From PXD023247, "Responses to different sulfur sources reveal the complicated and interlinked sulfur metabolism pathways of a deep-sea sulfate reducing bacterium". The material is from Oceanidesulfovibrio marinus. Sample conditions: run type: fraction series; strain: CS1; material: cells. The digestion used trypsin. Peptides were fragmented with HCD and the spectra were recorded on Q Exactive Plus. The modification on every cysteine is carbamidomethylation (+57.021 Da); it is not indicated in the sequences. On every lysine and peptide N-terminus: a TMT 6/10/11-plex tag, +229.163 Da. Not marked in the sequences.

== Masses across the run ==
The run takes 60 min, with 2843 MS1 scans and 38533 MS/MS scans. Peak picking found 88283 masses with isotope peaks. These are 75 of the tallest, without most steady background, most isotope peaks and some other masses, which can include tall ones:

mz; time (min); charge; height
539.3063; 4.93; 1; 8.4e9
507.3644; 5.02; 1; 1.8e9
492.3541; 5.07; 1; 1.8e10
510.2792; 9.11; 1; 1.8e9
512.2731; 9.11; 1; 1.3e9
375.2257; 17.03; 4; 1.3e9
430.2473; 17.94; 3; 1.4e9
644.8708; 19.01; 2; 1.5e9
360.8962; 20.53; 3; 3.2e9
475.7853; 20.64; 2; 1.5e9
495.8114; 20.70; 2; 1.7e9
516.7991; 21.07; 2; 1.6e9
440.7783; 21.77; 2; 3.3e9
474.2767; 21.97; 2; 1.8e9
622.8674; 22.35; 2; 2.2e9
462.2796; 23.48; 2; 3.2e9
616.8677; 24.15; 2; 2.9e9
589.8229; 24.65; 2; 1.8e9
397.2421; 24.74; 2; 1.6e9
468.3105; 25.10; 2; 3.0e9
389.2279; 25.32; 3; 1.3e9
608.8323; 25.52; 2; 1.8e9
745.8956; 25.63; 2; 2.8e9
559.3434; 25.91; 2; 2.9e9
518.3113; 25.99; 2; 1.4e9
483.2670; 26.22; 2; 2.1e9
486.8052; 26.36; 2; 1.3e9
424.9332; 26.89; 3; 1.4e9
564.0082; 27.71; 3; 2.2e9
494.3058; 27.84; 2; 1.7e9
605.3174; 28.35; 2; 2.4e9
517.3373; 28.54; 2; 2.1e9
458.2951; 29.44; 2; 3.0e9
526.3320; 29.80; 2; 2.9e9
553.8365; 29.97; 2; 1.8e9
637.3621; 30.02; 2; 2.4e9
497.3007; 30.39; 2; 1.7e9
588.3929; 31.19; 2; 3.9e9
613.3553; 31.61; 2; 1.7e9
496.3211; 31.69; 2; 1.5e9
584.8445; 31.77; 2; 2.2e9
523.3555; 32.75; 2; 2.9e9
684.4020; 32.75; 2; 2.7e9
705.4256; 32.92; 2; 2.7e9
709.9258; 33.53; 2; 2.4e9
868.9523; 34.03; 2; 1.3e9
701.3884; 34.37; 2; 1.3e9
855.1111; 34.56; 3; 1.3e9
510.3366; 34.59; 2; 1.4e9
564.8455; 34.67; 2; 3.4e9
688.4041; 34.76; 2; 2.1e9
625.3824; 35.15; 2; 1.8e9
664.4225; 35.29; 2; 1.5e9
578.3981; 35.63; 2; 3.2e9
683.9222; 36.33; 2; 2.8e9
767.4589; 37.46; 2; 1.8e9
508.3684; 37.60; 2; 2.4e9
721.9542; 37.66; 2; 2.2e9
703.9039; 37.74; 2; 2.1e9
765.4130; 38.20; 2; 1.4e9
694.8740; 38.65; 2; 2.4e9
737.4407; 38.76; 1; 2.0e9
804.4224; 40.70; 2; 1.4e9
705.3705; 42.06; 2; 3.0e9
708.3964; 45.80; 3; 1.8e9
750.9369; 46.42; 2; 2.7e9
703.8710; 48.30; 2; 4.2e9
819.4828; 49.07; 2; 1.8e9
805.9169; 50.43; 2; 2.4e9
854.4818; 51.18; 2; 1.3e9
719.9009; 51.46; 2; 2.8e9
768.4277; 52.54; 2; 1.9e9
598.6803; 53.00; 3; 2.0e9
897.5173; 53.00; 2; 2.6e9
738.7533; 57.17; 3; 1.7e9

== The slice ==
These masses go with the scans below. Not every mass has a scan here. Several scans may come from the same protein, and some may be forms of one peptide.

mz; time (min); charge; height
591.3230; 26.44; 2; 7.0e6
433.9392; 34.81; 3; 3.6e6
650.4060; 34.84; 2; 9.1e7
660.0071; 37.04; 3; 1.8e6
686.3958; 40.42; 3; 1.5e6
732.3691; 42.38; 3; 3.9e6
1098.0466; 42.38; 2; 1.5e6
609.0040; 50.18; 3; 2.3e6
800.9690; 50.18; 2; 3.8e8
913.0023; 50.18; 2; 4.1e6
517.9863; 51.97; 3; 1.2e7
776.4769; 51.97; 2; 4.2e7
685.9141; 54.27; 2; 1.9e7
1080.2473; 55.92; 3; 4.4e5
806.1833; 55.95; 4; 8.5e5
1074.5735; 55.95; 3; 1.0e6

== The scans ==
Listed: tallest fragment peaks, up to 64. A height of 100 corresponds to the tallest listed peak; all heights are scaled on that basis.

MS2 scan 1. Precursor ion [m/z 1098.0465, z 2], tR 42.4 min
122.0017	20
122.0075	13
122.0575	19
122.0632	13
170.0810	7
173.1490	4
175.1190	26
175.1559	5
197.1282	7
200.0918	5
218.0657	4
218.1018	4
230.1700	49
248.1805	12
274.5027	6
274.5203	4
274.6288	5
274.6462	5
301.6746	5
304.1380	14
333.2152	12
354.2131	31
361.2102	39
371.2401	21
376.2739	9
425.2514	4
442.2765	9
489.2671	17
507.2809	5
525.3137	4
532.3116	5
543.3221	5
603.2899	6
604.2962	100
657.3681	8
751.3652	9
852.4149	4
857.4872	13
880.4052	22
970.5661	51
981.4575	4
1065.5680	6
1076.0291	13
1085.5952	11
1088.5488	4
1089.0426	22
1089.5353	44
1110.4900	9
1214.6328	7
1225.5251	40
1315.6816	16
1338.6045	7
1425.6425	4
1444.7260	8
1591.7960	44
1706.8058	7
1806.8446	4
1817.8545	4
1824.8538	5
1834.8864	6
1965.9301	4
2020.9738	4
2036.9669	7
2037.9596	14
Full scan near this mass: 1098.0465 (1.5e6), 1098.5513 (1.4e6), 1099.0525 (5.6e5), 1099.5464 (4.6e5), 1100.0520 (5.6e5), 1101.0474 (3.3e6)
What each peak is: 175.12 -> y_1+ +R; 371.24 -> y_3+ +PV; 442.28 -> y_4+ +A; 543.32 -> y_5+ +T; 657.37 -> y_6+ +N; 857.49 -> y_8+ +SL; 970.57 -> y_9+ +I; 1085.60 -> y_10+ +D; 1214.63 -> y_11+ +E; 1315.68 -> y_12+ +T; 1444.73 -> y_13+ +E; 1591.80 -> y_14+ +F; 1706.81 -> y_15+ +D; 1834.89 -> y_16+ +Q; 361.21 -> b_1+ +M; 489.27 -> b_2+ +Q; 604.30 -> b_3+ +D; 751.37 -> b_4+ +F; 880.41 -> b_5+ +E; 981.46 -> b_6+ +T; 1110.49 -> b_7+ +E; 1225.53 -> b_8+ +D; 1338.60 -> b_9+ +I; 1425.64 -> b_10+ +S; 1824.85 -> b_14+; 2020.97 -> b_16+ +PV; 354.21 -> y_3-NH3+; 425.25 -> y_4-NH3+; 525.31 -> y_5-H2O+; 1817.85 -> y_16-NH3+; 1806.84 -> b_14-H2O+; 333.22 -> a_1+; 852.41 -> a_5+; 1089.04 -> p-H2O++; 1089.54 -> p-NH3++; 197.13 -> int. PV; 230.17 -> tag ion
Interpretation: MQDFETEDISLNTAPVR
Match confidence: uncertain, 50%
Close rivals: MQDFETEDLSLNTAPVR - uncertain, 50%

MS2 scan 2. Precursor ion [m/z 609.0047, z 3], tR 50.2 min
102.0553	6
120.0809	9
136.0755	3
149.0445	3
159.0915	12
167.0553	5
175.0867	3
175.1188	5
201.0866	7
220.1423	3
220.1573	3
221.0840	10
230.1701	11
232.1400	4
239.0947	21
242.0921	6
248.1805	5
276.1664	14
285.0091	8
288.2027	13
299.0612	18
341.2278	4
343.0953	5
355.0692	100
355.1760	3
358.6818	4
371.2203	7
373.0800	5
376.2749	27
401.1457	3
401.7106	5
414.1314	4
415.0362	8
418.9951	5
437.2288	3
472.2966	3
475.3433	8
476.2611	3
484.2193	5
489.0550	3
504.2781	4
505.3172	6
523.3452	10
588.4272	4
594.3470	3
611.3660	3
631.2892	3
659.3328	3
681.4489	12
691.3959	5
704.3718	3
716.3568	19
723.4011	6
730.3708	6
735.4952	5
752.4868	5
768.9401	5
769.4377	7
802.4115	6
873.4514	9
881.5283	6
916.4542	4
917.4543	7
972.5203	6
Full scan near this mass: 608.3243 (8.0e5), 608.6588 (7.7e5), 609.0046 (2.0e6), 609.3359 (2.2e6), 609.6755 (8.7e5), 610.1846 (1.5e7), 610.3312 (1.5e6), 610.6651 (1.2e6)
What each peak is: 175.12 -> y_1+ +R; 276.17 -> y_2+ +T; 504.28 -> y_4+ +LD; 716.36 -> y_6+ +PD; 358.68 -> y_6++; 681.45 -> b_5+; 752.49 -> b_6+ +A; 881.53 -> b_7+ +E; 102.06 -> immonium E; 230.17 -> tag ion
Interpretation: IGPLAAELDPDLDTR
Match confidence: favoured, 80%
Close rivals: none

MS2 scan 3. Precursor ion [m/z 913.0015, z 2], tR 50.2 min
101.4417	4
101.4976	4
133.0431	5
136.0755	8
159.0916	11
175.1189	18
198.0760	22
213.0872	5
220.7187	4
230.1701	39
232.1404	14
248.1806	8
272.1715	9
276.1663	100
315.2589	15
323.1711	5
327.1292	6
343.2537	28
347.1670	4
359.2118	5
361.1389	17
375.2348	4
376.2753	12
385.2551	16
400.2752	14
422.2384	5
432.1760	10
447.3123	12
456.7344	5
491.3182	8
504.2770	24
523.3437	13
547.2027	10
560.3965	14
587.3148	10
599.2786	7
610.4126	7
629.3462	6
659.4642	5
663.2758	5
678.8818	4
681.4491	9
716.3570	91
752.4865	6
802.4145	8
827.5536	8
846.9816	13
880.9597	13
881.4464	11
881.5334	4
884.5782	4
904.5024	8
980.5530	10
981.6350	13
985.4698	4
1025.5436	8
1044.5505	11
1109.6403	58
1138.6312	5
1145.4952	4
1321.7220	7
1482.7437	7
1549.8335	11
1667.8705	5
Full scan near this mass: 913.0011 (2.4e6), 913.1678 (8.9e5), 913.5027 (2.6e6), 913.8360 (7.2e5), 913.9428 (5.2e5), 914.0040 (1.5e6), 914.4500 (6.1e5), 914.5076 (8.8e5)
What each peak is: 175.12 -> y_1+ +R; 276.17 -> y_2+ +T; 504.28 -> y_4+ +LD; 716.36 -> y_6+ +PD; 1482.74 -> y_14+; 343.25 -> b_1+ +I; 400.28 -> b_2+ +G; 610.41 -> b_4+ +PL; 681.45 -> b_5+ +A; 752.49 -> b_6+ +A; 881.53 -> b_7+ +E; 1109.64 -> b_9+ +LD; 1321.72 -> b_11+ +PD; 1549.83 -> b_13+ +LD; 315.26 -> a_1+; 213.09 -> int. DP; 230.17 -> tag ion
Interpretation: IGPLAAELDPDLDTR
Match confidence: secure, 99%
Close rivals: none

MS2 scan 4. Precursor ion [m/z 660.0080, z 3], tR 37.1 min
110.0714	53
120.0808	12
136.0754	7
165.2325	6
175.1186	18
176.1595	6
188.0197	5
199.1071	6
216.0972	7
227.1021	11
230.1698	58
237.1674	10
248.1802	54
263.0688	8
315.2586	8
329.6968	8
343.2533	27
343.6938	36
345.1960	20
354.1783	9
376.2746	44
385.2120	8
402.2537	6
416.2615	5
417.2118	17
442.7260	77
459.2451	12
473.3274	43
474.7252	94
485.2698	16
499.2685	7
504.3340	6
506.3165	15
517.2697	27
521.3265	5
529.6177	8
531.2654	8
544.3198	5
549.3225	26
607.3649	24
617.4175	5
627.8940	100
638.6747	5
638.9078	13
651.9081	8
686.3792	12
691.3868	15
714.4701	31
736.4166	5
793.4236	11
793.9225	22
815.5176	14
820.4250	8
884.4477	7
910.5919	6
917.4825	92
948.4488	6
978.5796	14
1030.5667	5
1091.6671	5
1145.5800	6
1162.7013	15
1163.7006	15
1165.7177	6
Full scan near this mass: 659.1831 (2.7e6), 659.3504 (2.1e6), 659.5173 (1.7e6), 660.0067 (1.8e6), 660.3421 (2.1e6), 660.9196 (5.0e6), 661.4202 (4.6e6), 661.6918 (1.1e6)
What each peak is: 175.12 -> y_1+ +R; 416.26 -> y_4+ +GAL; 544.32 -> y_5+ +Q; 691.39 -> y_6+ +F; 820.43 -> y_7+ +E; 917.48 -> y_8+ +P; 459.25 -> y_8++; 1030.57 -> y_9+ +I; 402.25 -> b_2+ +AT; 549.32 -> b_3+ +F; 686.38 -> b_4+ +H; 343.69 -> b_4++; 417.21 -> b_5++ +M[+15.9949]; 948.45 -> b_6+ +D; 474.73 -> b_6++; 531.27 -> b_7++ +I; 884.45 -> b_6-CH4SO+; 521.33 -> a_3+; 638.67 -> p-CH4SO+++; 110.07 -> immonium H; 120.08 -> immonium F; 230.17 -> tag ion
Interpretation: ATFHM[+15.9949]DIPEFQGALR
Match confidence: secure, 99%
Close rivals: none
Probable co-eluting peptide: LYTPLQK (2+), giving 376.27 -> y_1+; 504.33 -> y_2+; 506.32 -> b_2+; 607.36 -> b_3+; 617.42 -> y_3+; 714.47 -> y_4+; 815.52 -> y_5+; 978.58 -> y_6+

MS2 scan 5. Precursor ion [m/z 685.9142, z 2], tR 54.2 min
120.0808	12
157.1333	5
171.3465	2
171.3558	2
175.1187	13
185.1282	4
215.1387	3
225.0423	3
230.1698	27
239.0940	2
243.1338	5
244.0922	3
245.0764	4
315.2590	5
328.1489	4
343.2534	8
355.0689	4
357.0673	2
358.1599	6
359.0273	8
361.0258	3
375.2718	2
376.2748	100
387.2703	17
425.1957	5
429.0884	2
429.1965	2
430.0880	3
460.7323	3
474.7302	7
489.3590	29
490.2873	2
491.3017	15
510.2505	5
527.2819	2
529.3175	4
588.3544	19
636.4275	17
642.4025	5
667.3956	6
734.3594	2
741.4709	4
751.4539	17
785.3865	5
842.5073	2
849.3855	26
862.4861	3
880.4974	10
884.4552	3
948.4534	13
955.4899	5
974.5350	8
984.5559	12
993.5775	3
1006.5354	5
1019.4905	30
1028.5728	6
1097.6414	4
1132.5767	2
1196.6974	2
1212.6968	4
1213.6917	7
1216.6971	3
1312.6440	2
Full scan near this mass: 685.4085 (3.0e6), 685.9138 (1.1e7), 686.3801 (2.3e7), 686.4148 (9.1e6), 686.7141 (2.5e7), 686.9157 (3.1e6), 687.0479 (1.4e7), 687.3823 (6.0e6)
What each peak is: 175.12 -> y_1+ +R; 387.27 -> y_3+ +LV; 842.51 -> y_7+; 1028.57 -> y_9+ +GE; 343.25 -> b_1+ +I; 529.32 -> b_3+ +GE; 642.40 -> b_4+ +L; 741.47 -> b_5+ +V; 984.56 -> b_7+ +QD; 1097.64 -> b_8+ +L; 1196.70 -> b_9+ +V; 315.26 -> a_1+; 230.17 -> tag ion
Interpretation: IGELVQDLVR
Match confidence: probable, 90%
Close rivals: none

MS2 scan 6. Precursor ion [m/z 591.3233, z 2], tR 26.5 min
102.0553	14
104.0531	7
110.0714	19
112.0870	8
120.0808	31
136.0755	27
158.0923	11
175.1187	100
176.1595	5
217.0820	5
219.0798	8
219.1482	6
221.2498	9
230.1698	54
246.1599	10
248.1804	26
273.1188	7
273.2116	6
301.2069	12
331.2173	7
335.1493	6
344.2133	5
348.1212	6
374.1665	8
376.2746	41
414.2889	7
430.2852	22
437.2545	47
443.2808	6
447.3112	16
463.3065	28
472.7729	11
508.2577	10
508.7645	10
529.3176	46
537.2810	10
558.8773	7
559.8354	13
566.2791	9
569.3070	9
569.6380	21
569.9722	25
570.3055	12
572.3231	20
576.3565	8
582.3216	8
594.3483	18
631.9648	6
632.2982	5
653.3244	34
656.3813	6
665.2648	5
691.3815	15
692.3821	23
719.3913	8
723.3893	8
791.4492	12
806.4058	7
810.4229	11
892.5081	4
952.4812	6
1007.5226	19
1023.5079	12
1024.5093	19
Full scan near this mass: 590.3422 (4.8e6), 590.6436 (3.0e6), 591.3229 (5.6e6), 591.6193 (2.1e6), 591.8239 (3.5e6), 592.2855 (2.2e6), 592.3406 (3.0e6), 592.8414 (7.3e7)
What each peak is: 175.12 -> y_1+ +R; 653.32 -> y_5+; 301.21 -> b_1+ +A; 414.29 -> b_2+ +L; 529.32 -> b_3+ +D; 692.38 -> b_4+ +Y; 791.45 -> b_5+ +V; 1007.52 -> b_7+ +TD; 158.09 -> y_1-NH3+; 273.12 -> y_2-NH3+; 374.17 -> y_3-NH3+; 273.21 -> a_1+; 582.32 -> p-H2O++; 112.09 -> immonium R-NH3; 136.08 -> immonium Y; 230.17 -> tag ion
Interpretation: ALDYVTDR
Match confidence: secure, 99%
Close rivals: none

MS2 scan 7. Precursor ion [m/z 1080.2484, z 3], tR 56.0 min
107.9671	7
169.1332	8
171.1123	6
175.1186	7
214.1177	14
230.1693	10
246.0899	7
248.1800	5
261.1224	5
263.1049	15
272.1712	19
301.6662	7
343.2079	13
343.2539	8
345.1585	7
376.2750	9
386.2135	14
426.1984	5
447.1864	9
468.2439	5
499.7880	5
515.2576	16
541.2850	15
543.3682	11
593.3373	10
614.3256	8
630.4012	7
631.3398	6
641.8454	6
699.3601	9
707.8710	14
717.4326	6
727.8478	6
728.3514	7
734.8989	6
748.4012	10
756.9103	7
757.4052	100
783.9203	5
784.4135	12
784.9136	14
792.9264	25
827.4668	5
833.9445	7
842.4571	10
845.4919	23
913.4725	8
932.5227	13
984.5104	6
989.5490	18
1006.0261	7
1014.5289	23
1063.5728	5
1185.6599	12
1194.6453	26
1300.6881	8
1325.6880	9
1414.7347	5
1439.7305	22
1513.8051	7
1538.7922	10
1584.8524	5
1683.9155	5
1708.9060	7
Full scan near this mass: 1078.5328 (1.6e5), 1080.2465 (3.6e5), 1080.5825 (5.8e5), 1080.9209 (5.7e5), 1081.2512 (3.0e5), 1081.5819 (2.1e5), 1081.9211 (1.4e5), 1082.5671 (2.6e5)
What each peak is: 175.12 -> y_1+ +R; 272.17 -> y_2+ +P; 386.21 -> y_3+ +N; 515.26 -> y_4+ +E; 614.33 -> y_5+ +V; 913.47 -> y_8+ +GLE; 984.51 -> y_9+ +A; 541.29 -> y_10++ +P; 1194.65 -> y_11+ +L; 343.25 -> b_1+ +L; 543.37 -> b_3+ +SI; 630.40 -> b_4+ +S; 717.43 -> b_5+ +S; 845.49 -> b_6+ +Q; 932.52 -> b_7+ +S; 989.55 -> b_8+ +G; 1185.66 -> b_10+ +PV; 1300.69 -> b_11+ +D; 1414.73 -> b_12+ +N; 1513.81 -> b_13+ +V; 1584.85 -> b_14+ +A; 1683.92 -> b_15+ +V; 426.20 -> int. PVDN; 468.24 -> int. PAGLE; 230.17 -> tag ion
Interpretation: LSISSQSGPVDNVAVVNM[+15.9949]LPAGLEVENPR with an M+1 precursor
Match confidence: probable, 85%
Close rivals: none

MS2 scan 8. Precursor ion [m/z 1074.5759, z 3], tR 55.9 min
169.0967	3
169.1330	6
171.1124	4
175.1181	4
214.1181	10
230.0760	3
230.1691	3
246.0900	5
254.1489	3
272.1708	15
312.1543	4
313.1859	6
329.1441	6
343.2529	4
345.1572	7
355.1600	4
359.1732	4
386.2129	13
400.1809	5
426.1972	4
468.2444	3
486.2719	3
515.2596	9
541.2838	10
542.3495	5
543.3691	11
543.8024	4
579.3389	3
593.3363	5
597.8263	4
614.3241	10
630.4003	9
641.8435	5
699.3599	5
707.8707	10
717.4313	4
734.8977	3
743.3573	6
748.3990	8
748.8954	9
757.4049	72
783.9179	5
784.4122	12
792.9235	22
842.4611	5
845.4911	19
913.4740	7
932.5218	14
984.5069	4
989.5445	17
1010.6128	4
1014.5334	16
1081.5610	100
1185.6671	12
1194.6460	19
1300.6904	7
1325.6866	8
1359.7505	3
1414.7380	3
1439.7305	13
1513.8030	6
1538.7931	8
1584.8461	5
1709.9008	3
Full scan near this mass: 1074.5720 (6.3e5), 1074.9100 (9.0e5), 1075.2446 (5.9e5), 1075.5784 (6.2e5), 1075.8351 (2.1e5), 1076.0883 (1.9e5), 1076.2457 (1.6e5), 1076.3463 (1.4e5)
What each peak is: 175.12 -> y_1+ +R; 272.17 -> y_2+ +P; 386.21 -> y_3+ +N; 515.26 -> y_4+ +E; 614.32 -> y_5+ +V; 913.47 -> y_8+ +GLE; 984.51 -> y_9+ +A; 1081.56 -> y_10+ +P; 541.28 -> y_10++; 1194.65 -> y_11+ +L; 597.83 -> y_11++; 1325.69 -> y_12+ +M; 1439.73 -> y_13+ +N; 1538.79 -> y_14+ +V; 343.25 -> b_1+ +L; 543.37 -> b_3+ +SI; 630.40 -> b_4+ +S; 717.43 -> b_5+ +S; 845.49 -> b_6+ +Q; 932.52 -> b_7+ +S; 989.54 -> b_8+ +G; 1185.67 -> b_10+ +PV; 1300.69 -> b_11+ +D; 1414.74 -> b_12+ +N; 1513.80 -> b_13+ +V; 1584.85 -> b_14+ +A; 169.10 -> int. PA; 171.11 -> int. VA; 214.12 -> int. NV; 230.08 -> int. DN; 246.09 -> int. NM; 254.15 -> int. GPV; 312.15 -> int. PVD; 313.19 -> int. VVN; 329.14 -> int. VDN; 345.16 -> int. VNM; 359.17 -> int. NML; 400.18 -> int. DNVA; 426.20 -> int. PVDN; 468.24 -> int. PAGLE; 230.17 -> tag ion
Interpretation: LSISSQSGPVDNVAVVNMLPAGLEVENPR
Match confidence: secure, 99%
Close rivals: none

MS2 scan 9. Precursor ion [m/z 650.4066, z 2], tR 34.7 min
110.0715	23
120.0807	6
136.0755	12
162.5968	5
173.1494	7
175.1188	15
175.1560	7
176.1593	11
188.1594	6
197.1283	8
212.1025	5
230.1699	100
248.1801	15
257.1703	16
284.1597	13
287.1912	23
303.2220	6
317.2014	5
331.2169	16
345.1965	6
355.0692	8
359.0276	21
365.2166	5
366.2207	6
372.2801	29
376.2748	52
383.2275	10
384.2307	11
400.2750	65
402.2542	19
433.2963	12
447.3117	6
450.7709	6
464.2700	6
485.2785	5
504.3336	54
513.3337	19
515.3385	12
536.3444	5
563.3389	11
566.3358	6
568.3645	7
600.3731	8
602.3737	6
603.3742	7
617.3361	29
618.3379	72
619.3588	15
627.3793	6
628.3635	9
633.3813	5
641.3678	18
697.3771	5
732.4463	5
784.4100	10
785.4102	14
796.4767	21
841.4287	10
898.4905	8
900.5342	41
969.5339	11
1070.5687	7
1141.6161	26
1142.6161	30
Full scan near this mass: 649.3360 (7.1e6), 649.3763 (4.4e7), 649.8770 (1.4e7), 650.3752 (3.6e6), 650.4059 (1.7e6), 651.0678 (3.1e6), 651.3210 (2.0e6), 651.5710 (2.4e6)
What each peak is: 376.27 -> y_1+ +K; 447.31 -> y_2+ +A; 504.33 -> y_3+ +G; 619.36 -> y_4+ +D; 732.45 -> y_5+ +L; 900.53 -> y_7+ +PA; 450.77 -> y_7++; 287.19 -> b_1+ +G; 400.28 -> b_2+ +L; 568.36 -> b_4+ +PA; 796.48 -> b_6+ +LD; 372.28 -> a_2+; 230.17 -> tag ion
Interpretation: GLPALDGAK
Match confidence: secure, 99%
Close rivals: none

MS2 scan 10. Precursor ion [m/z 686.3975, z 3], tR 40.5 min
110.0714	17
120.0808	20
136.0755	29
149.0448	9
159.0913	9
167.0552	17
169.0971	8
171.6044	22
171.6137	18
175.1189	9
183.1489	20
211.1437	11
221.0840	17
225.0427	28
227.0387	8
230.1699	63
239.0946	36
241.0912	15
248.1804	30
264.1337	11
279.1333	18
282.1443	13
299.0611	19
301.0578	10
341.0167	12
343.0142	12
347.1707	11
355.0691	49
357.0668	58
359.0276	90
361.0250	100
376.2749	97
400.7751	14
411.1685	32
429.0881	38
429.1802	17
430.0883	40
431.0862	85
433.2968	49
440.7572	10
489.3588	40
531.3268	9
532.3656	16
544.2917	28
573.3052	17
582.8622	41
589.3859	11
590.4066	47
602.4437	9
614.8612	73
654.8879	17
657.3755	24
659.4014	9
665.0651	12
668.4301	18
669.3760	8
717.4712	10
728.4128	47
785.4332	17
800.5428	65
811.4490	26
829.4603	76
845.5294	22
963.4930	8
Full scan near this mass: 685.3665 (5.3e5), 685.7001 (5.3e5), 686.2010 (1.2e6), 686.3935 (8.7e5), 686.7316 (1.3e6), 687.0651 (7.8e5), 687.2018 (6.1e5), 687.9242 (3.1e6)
What each peak is: 376.27 -> y_1+ +K; 489.36 -> y_2+ +L; 590.41 -> y_3+ +T; 800.54 -> y_5+ +PL; 400.78 -> y_5++; 614.86 -> y_9++; 544.29 -> b_3+ +QAD; 657.38 -> b_4+ +L; 728.41 -> b_5+ +A; 829.46 -> b_6+ +T; 582.86 -> y_9-CH4SO++; 811.45 -> b_6-H2O+; 665.07 -> p-CH4SO+++; 264.13 -> int. PPS-H2O; 282.14 -> int. PPS; 429.18 -> int. PPSM[+15.9949]; 230.17 -> tag ion
Interpretation: QADLATPPSM[+15.9949]PLTLK
Match confidence: secure, 99%
Close rivals: none

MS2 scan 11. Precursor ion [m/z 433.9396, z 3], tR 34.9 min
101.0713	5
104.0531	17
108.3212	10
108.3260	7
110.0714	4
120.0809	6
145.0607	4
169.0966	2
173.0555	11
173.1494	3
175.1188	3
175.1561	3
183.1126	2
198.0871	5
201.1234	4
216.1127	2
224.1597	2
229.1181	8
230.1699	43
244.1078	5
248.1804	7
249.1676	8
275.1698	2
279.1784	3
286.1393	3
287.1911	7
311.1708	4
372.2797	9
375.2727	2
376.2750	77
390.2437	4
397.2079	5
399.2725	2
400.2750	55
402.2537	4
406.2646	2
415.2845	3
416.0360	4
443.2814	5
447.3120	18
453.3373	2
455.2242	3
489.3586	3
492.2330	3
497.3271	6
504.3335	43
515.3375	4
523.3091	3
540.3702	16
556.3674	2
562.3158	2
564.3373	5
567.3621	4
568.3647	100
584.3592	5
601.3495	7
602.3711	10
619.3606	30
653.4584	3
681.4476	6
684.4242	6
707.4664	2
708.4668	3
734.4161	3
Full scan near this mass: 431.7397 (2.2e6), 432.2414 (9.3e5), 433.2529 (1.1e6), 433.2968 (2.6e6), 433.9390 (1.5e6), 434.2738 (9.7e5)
Same neutral mass as scan 9, in a different charge state and at about the same time. Recurring here: scan 9's b_1+, b_2+, b_4+, y_1+, y_2+, y_3+ and y_4+.
What each peak is: 376.28 -> y_1+ +K; 447.31 -> y_2+ +A; 224.16 -> y_2++; 504.33 -> y_3+ +G; 619.36 -> y_4+ +D; 287.19 -> b_1+ +G; 400.28 -> b_2+ +L; 497.33 -> b_3+ +P; 568.36 -> b_4+ +A; 681.45 -> b_5+ +L; 601.35 -> y_4-H2O+; 372.28 -> a_2+; 540.37 -> a_4+; 145.06 -> int. DG-CO; 169.10 -> int. PA; 173.06 -> int. DG; 201.12 -> int. LD-CO; 229.12 -> int. LD; 286.14 -> int. LDG; 397.21 -> int. PALD; 230.17 -> tag ion
Interpretation: GLPALDGAK
Match confidence: secure, 99%
Close rivals: none

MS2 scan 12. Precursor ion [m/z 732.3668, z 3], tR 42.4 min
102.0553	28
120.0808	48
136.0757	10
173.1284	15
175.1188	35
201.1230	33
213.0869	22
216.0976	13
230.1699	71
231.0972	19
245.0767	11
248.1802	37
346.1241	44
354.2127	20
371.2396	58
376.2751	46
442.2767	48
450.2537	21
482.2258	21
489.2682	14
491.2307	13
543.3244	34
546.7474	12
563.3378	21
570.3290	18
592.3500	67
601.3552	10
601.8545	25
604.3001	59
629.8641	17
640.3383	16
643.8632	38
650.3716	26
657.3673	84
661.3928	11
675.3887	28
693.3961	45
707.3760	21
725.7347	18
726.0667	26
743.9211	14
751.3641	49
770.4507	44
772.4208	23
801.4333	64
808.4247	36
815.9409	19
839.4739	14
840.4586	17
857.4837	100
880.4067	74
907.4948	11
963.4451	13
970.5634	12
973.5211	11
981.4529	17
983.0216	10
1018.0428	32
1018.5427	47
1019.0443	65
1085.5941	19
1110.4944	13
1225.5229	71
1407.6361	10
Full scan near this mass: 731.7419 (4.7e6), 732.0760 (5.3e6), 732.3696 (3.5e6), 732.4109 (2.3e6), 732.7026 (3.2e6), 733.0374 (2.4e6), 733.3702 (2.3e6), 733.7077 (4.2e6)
What each peak is: 175.12 -> y_1+ +R; 371.24 -> y_3+ +PV; 442.28 -> y_4+ +A; 543.32 -> y_5+ +T; 657.37 -> y_6+ +N; 770.45 -> y_7+ +L; 857.48 -> y_8+ +S; 970.56 -> y_9+ +I; 1085.59 -> y_10+ +D; 489.27 -> b_2+ +MQ; 604.30 -> b_3+ +D; 751.36 -> b_4+ +F; 880.41 -> b_5+ +E; 981.45 -> b_6+ +T; 1110.49 -> b_7+ +E; 1225.52 -> b_8+ +D; 354.21 -> y_3-NH3+; 640.34 -> y_6-NH3+; 839.47 -> y_8-H2O+; 840.46 -> y_8-NH3+; 963.45 -> b_6-H2O+; 1407.64 -> b_10-H2O+; 173.13 -> int. IS-CO; 201.12 -> int. IS; 213.09 -> int. ET-H2O; 216.10 -> int. NT; 231.10 -> int. ET; 245.08 -> int. ED; 346.12 -> int. TED; 102.06 -> immonium E; 120.08 -> immonium F; 230.17 -> tag ion
Interpretation: MQDFETEDISLNTAPVR
Match confidence: uncertain, 50%
Close rivals: MQDFETEDLSLNTAPVR - uncertain, 50%

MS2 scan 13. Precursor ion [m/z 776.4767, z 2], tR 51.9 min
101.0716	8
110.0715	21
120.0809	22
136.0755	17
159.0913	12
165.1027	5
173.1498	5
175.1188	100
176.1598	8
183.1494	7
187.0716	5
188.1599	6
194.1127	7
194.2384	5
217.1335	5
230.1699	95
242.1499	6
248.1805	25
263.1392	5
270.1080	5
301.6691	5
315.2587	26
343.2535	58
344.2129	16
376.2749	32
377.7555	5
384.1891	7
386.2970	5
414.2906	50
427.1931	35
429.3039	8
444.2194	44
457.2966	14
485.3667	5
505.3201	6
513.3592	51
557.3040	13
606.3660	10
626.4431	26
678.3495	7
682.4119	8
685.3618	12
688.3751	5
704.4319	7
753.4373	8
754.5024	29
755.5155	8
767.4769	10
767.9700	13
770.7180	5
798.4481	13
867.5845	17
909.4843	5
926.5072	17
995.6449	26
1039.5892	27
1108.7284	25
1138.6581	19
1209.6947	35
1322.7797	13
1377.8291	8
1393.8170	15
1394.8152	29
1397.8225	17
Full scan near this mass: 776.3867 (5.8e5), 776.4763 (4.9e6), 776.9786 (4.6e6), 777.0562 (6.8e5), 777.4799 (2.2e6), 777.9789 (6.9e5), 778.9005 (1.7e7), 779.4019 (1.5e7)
What each peak is: 175.12 -> y_1+ +R; 444.22 -> y_4+ +PGD; 557.30 -> y_5+ +L; 685.36 -> y_6+ +Q; 798.45 -> y_7+ +L; 926.51 -> y_8+ +Q; 1039.59 -> y_9+ +L; 1138.66 -> y_10+ +V; 1209.69 -> y_11+ +A; 343.25 -> b_1+ +L; 414.29 -> b_2+ +A; 513.36 -> b_3+ +V; 626.44 -> b_4+ +L; 754.50 -> b_5+ +Q; 867.58 -> b_6+ +L; 995.64 -> b_7+ +Q; 1108.73 -> b_8+ +L; 1377.83 -> b_11+ +PGD; 427.19 -> y_4-NH3+; 909.48 -> y_8-NH3+; 315.26 -> a_1+; 386.30 -> a_2+; 485.37 -> a_3+; 242.15 -> int. LQ; 270.11 -> int. PGD; 101.07 -> immonium Q; 230.17 -> tag ion
Interpretation: LAVLQLQLPGDR
Match confidence: secure, 99%
Close rivals: none

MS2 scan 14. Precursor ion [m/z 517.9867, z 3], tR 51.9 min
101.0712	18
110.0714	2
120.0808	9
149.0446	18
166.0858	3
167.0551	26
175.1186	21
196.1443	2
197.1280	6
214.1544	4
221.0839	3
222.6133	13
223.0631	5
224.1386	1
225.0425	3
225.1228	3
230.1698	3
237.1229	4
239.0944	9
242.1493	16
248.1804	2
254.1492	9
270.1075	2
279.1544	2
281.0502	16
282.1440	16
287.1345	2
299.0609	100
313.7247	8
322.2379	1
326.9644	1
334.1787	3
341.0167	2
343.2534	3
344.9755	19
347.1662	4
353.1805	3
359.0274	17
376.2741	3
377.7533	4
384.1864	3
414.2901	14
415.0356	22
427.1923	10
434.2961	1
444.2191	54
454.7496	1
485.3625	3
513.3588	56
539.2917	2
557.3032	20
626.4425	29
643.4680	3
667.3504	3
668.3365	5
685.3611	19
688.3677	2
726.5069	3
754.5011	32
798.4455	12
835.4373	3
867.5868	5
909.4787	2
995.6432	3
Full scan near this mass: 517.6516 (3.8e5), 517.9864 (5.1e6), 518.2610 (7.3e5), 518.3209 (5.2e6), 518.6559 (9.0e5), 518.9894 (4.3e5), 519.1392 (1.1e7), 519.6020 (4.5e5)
The same neutral mass as scan 13, at another charge and at about the same time. The peaks in common include scan 13's b_5+, b_6+, b_7+, y_1+, y_4+, y_5+, y_6+ and y_7+.
What each peak is: 175.12 -> y_1+ +R; 347.17 -> y_3+ +GD; 444.22 -> y_4+ +P; 222.61 -> y_4++; 557.30 -> y_5+ +L; 279.15 -> y_5++; 685.36 -> y_6+ +Q; 798.45 -> y_7+ +L; 343.25 -> b_1+ +L; 414.29 -> b_2+ +A; 513.36 -> b_3+ +V; 626.44 -> b_4+ +L; 754.50 -> b_5+ +Q; 867.59 -> b_6+ +L; 995.64 -> b_7+ +Q; 427.19 -> y_4-NH3+; 539.29 -> y_5-H2O+; 667.35 -> y_6-H2O+; 668.34 -> y_6-NH3+; 334.18 -> y_6-H2O++; 909.48 -> y_8-NH3+; 454.75 -> y_8-H2O++; 485.36 -> a_3+; 726.51 -> a_5+; 214.15 -> int. LQ-CO; 242.15 -> int. LQ; 270.11 -> int. PGD; 101.07 -> immonium Q; 230.17 -> tag ion
Interpretation: LAVLQLQLPGDR
Match confidence: secure, 99%
Close rivals: none

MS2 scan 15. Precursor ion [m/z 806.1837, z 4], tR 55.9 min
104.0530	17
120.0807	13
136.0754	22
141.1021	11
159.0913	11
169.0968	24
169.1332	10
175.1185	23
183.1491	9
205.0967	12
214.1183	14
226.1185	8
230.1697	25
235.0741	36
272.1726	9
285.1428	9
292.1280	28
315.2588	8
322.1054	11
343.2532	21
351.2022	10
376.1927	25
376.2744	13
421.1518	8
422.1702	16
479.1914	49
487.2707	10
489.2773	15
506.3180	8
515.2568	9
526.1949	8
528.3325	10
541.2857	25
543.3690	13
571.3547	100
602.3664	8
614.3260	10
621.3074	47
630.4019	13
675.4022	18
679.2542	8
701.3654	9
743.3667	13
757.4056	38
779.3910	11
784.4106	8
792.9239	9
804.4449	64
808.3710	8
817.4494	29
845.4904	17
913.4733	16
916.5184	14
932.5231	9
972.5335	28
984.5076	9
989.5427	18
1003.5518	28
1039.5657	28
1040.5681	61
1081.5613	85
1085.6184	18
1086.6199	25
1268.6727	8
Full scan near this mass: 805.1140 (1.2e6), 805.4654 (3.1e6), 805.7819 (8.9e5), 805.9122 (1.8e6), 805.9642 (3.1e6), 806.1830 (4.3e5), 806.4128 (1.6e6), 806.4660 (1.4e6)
The same neutral mass as scan 8, in a different charge state and at about the same time. Recurring here: scan 8's y_1+, y_2+, y_4+, y_5+, y_8+, y_9+, y_10+ and y_10++.
What each peak is: 175.12 -> y_1+ +R; 272.17 -> y_2+ +P; 515.26 -> y_4+ +EN; 614.33 -> y_5+ +V; 743.37 -> y_6+ +E; 913.47 -> y_8+ +GL; 984.51 -> y_9+ +A; 1081.56 -> y_10+ +P; 541.29 -> y_10++; 343.25 -> b_1+ +L; 543.37 -> b_3+ +SI; 630.40 -> b_4+ +S; 845.49 -> b_6+ +SQ; 932.52 -> b_7+ +S; 989.54 -> b_8+ +G; 315.26 -> a_1+; 226.12 -> int. PAG; 104.05 -> immonium M; 230.17 -> tag ion
Interpretation: LSISSQSGPVDNVAVVNMLPAGLEVENPR
Match confidence: secure, 99%
Close rivals: none

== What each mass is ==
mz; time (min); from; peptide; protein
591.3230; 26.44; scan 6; ALDYVTDR; Alpha-2-macroglobulin family protein (A0ABX6NE97)
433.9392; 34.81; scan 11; GLPALDGAK; Alpha-2-macroglobulin family protein (A0ABX6NE97)
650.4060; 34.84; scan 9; GLPALDGAK; Alpha-2-macroglobulin family protein (A0ABX6NE97)
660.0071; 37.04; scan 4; ATFHM[+15.9949]DIPEFQGALR; Alpha-2-macroglobulin family protein (A0ABX6NE97)
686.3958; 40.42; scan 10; QADLATPPSM[+15.9949]PLTLK; Alpha-2-macroglobulin family protein (A0ABX6NE97)
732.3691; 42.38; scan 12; MQDFETEDISLNTAPVR (I or L uncertain); Alpha-2-macroglobulin family protein (A0ABX6NE97)
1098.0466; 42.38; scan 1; MQDFETEDISLNTAPVR (I or L uncertain); Alpha-2-macroglobulin family protein (A0ABX6NE97)
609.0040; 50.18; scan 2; IGPLAAELDPDLDTR (uncertain); Alpha-2-macroglobulin family protein (A0ABX6NE97), if the peptide is right
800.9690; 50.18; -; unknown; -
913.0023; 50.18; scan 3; IGPLAAELDPDLDTR; Alpha-2-macroglobulin family protein (A0ABX6NE97)
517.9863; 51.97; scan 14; LAVLQLQLPGDR; Alpha-2-macroglobulin family protein (A0ABX6NE97)
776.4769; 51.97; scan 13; LAVLQLQLPGDR; Alpha-2-macroglobulin family protein (A0ABX6NE97)
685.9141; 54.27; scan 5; IGELVQDLVR; Alpha-2-macroglobulin family protein (A0ABX6NE97)
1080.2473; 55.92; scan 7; LSISSQSGPVDNVAVVNM[+15.9949]LPAGLEVENPR with an M+1 precursor; Alpha-2-macroglobulin family protein (A0ABX6NE97)
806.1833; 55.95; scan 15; LSISSQSGPVDNVAVVNMLPAGLEVENPR; Alpha-2-macroglobulin family protein (A0ABX6NE97)
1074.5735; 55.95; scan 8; LSISSQSGPVDNVAVVNMLPAGLEVENPR; Alpha-2-macroglobulin family protein (A0ABX6NE97)

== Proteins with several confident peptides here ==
- Scans 1, 3, 4, 5, 6, 7, 8, 9, 10, 11, 12, 13, 14 and 15: 9 peptides of Alpha-2-macroglobulin family protein (E8L03_03960, A0ABX6NE97). These scans cover residues 165-181, 354-362, 630-644, 1176-1190, 1385-1399, 1461-1468, 1567-1578, 1580-1589 and 1720-1748 of its 1882 residues. Scan 2 may belong here too.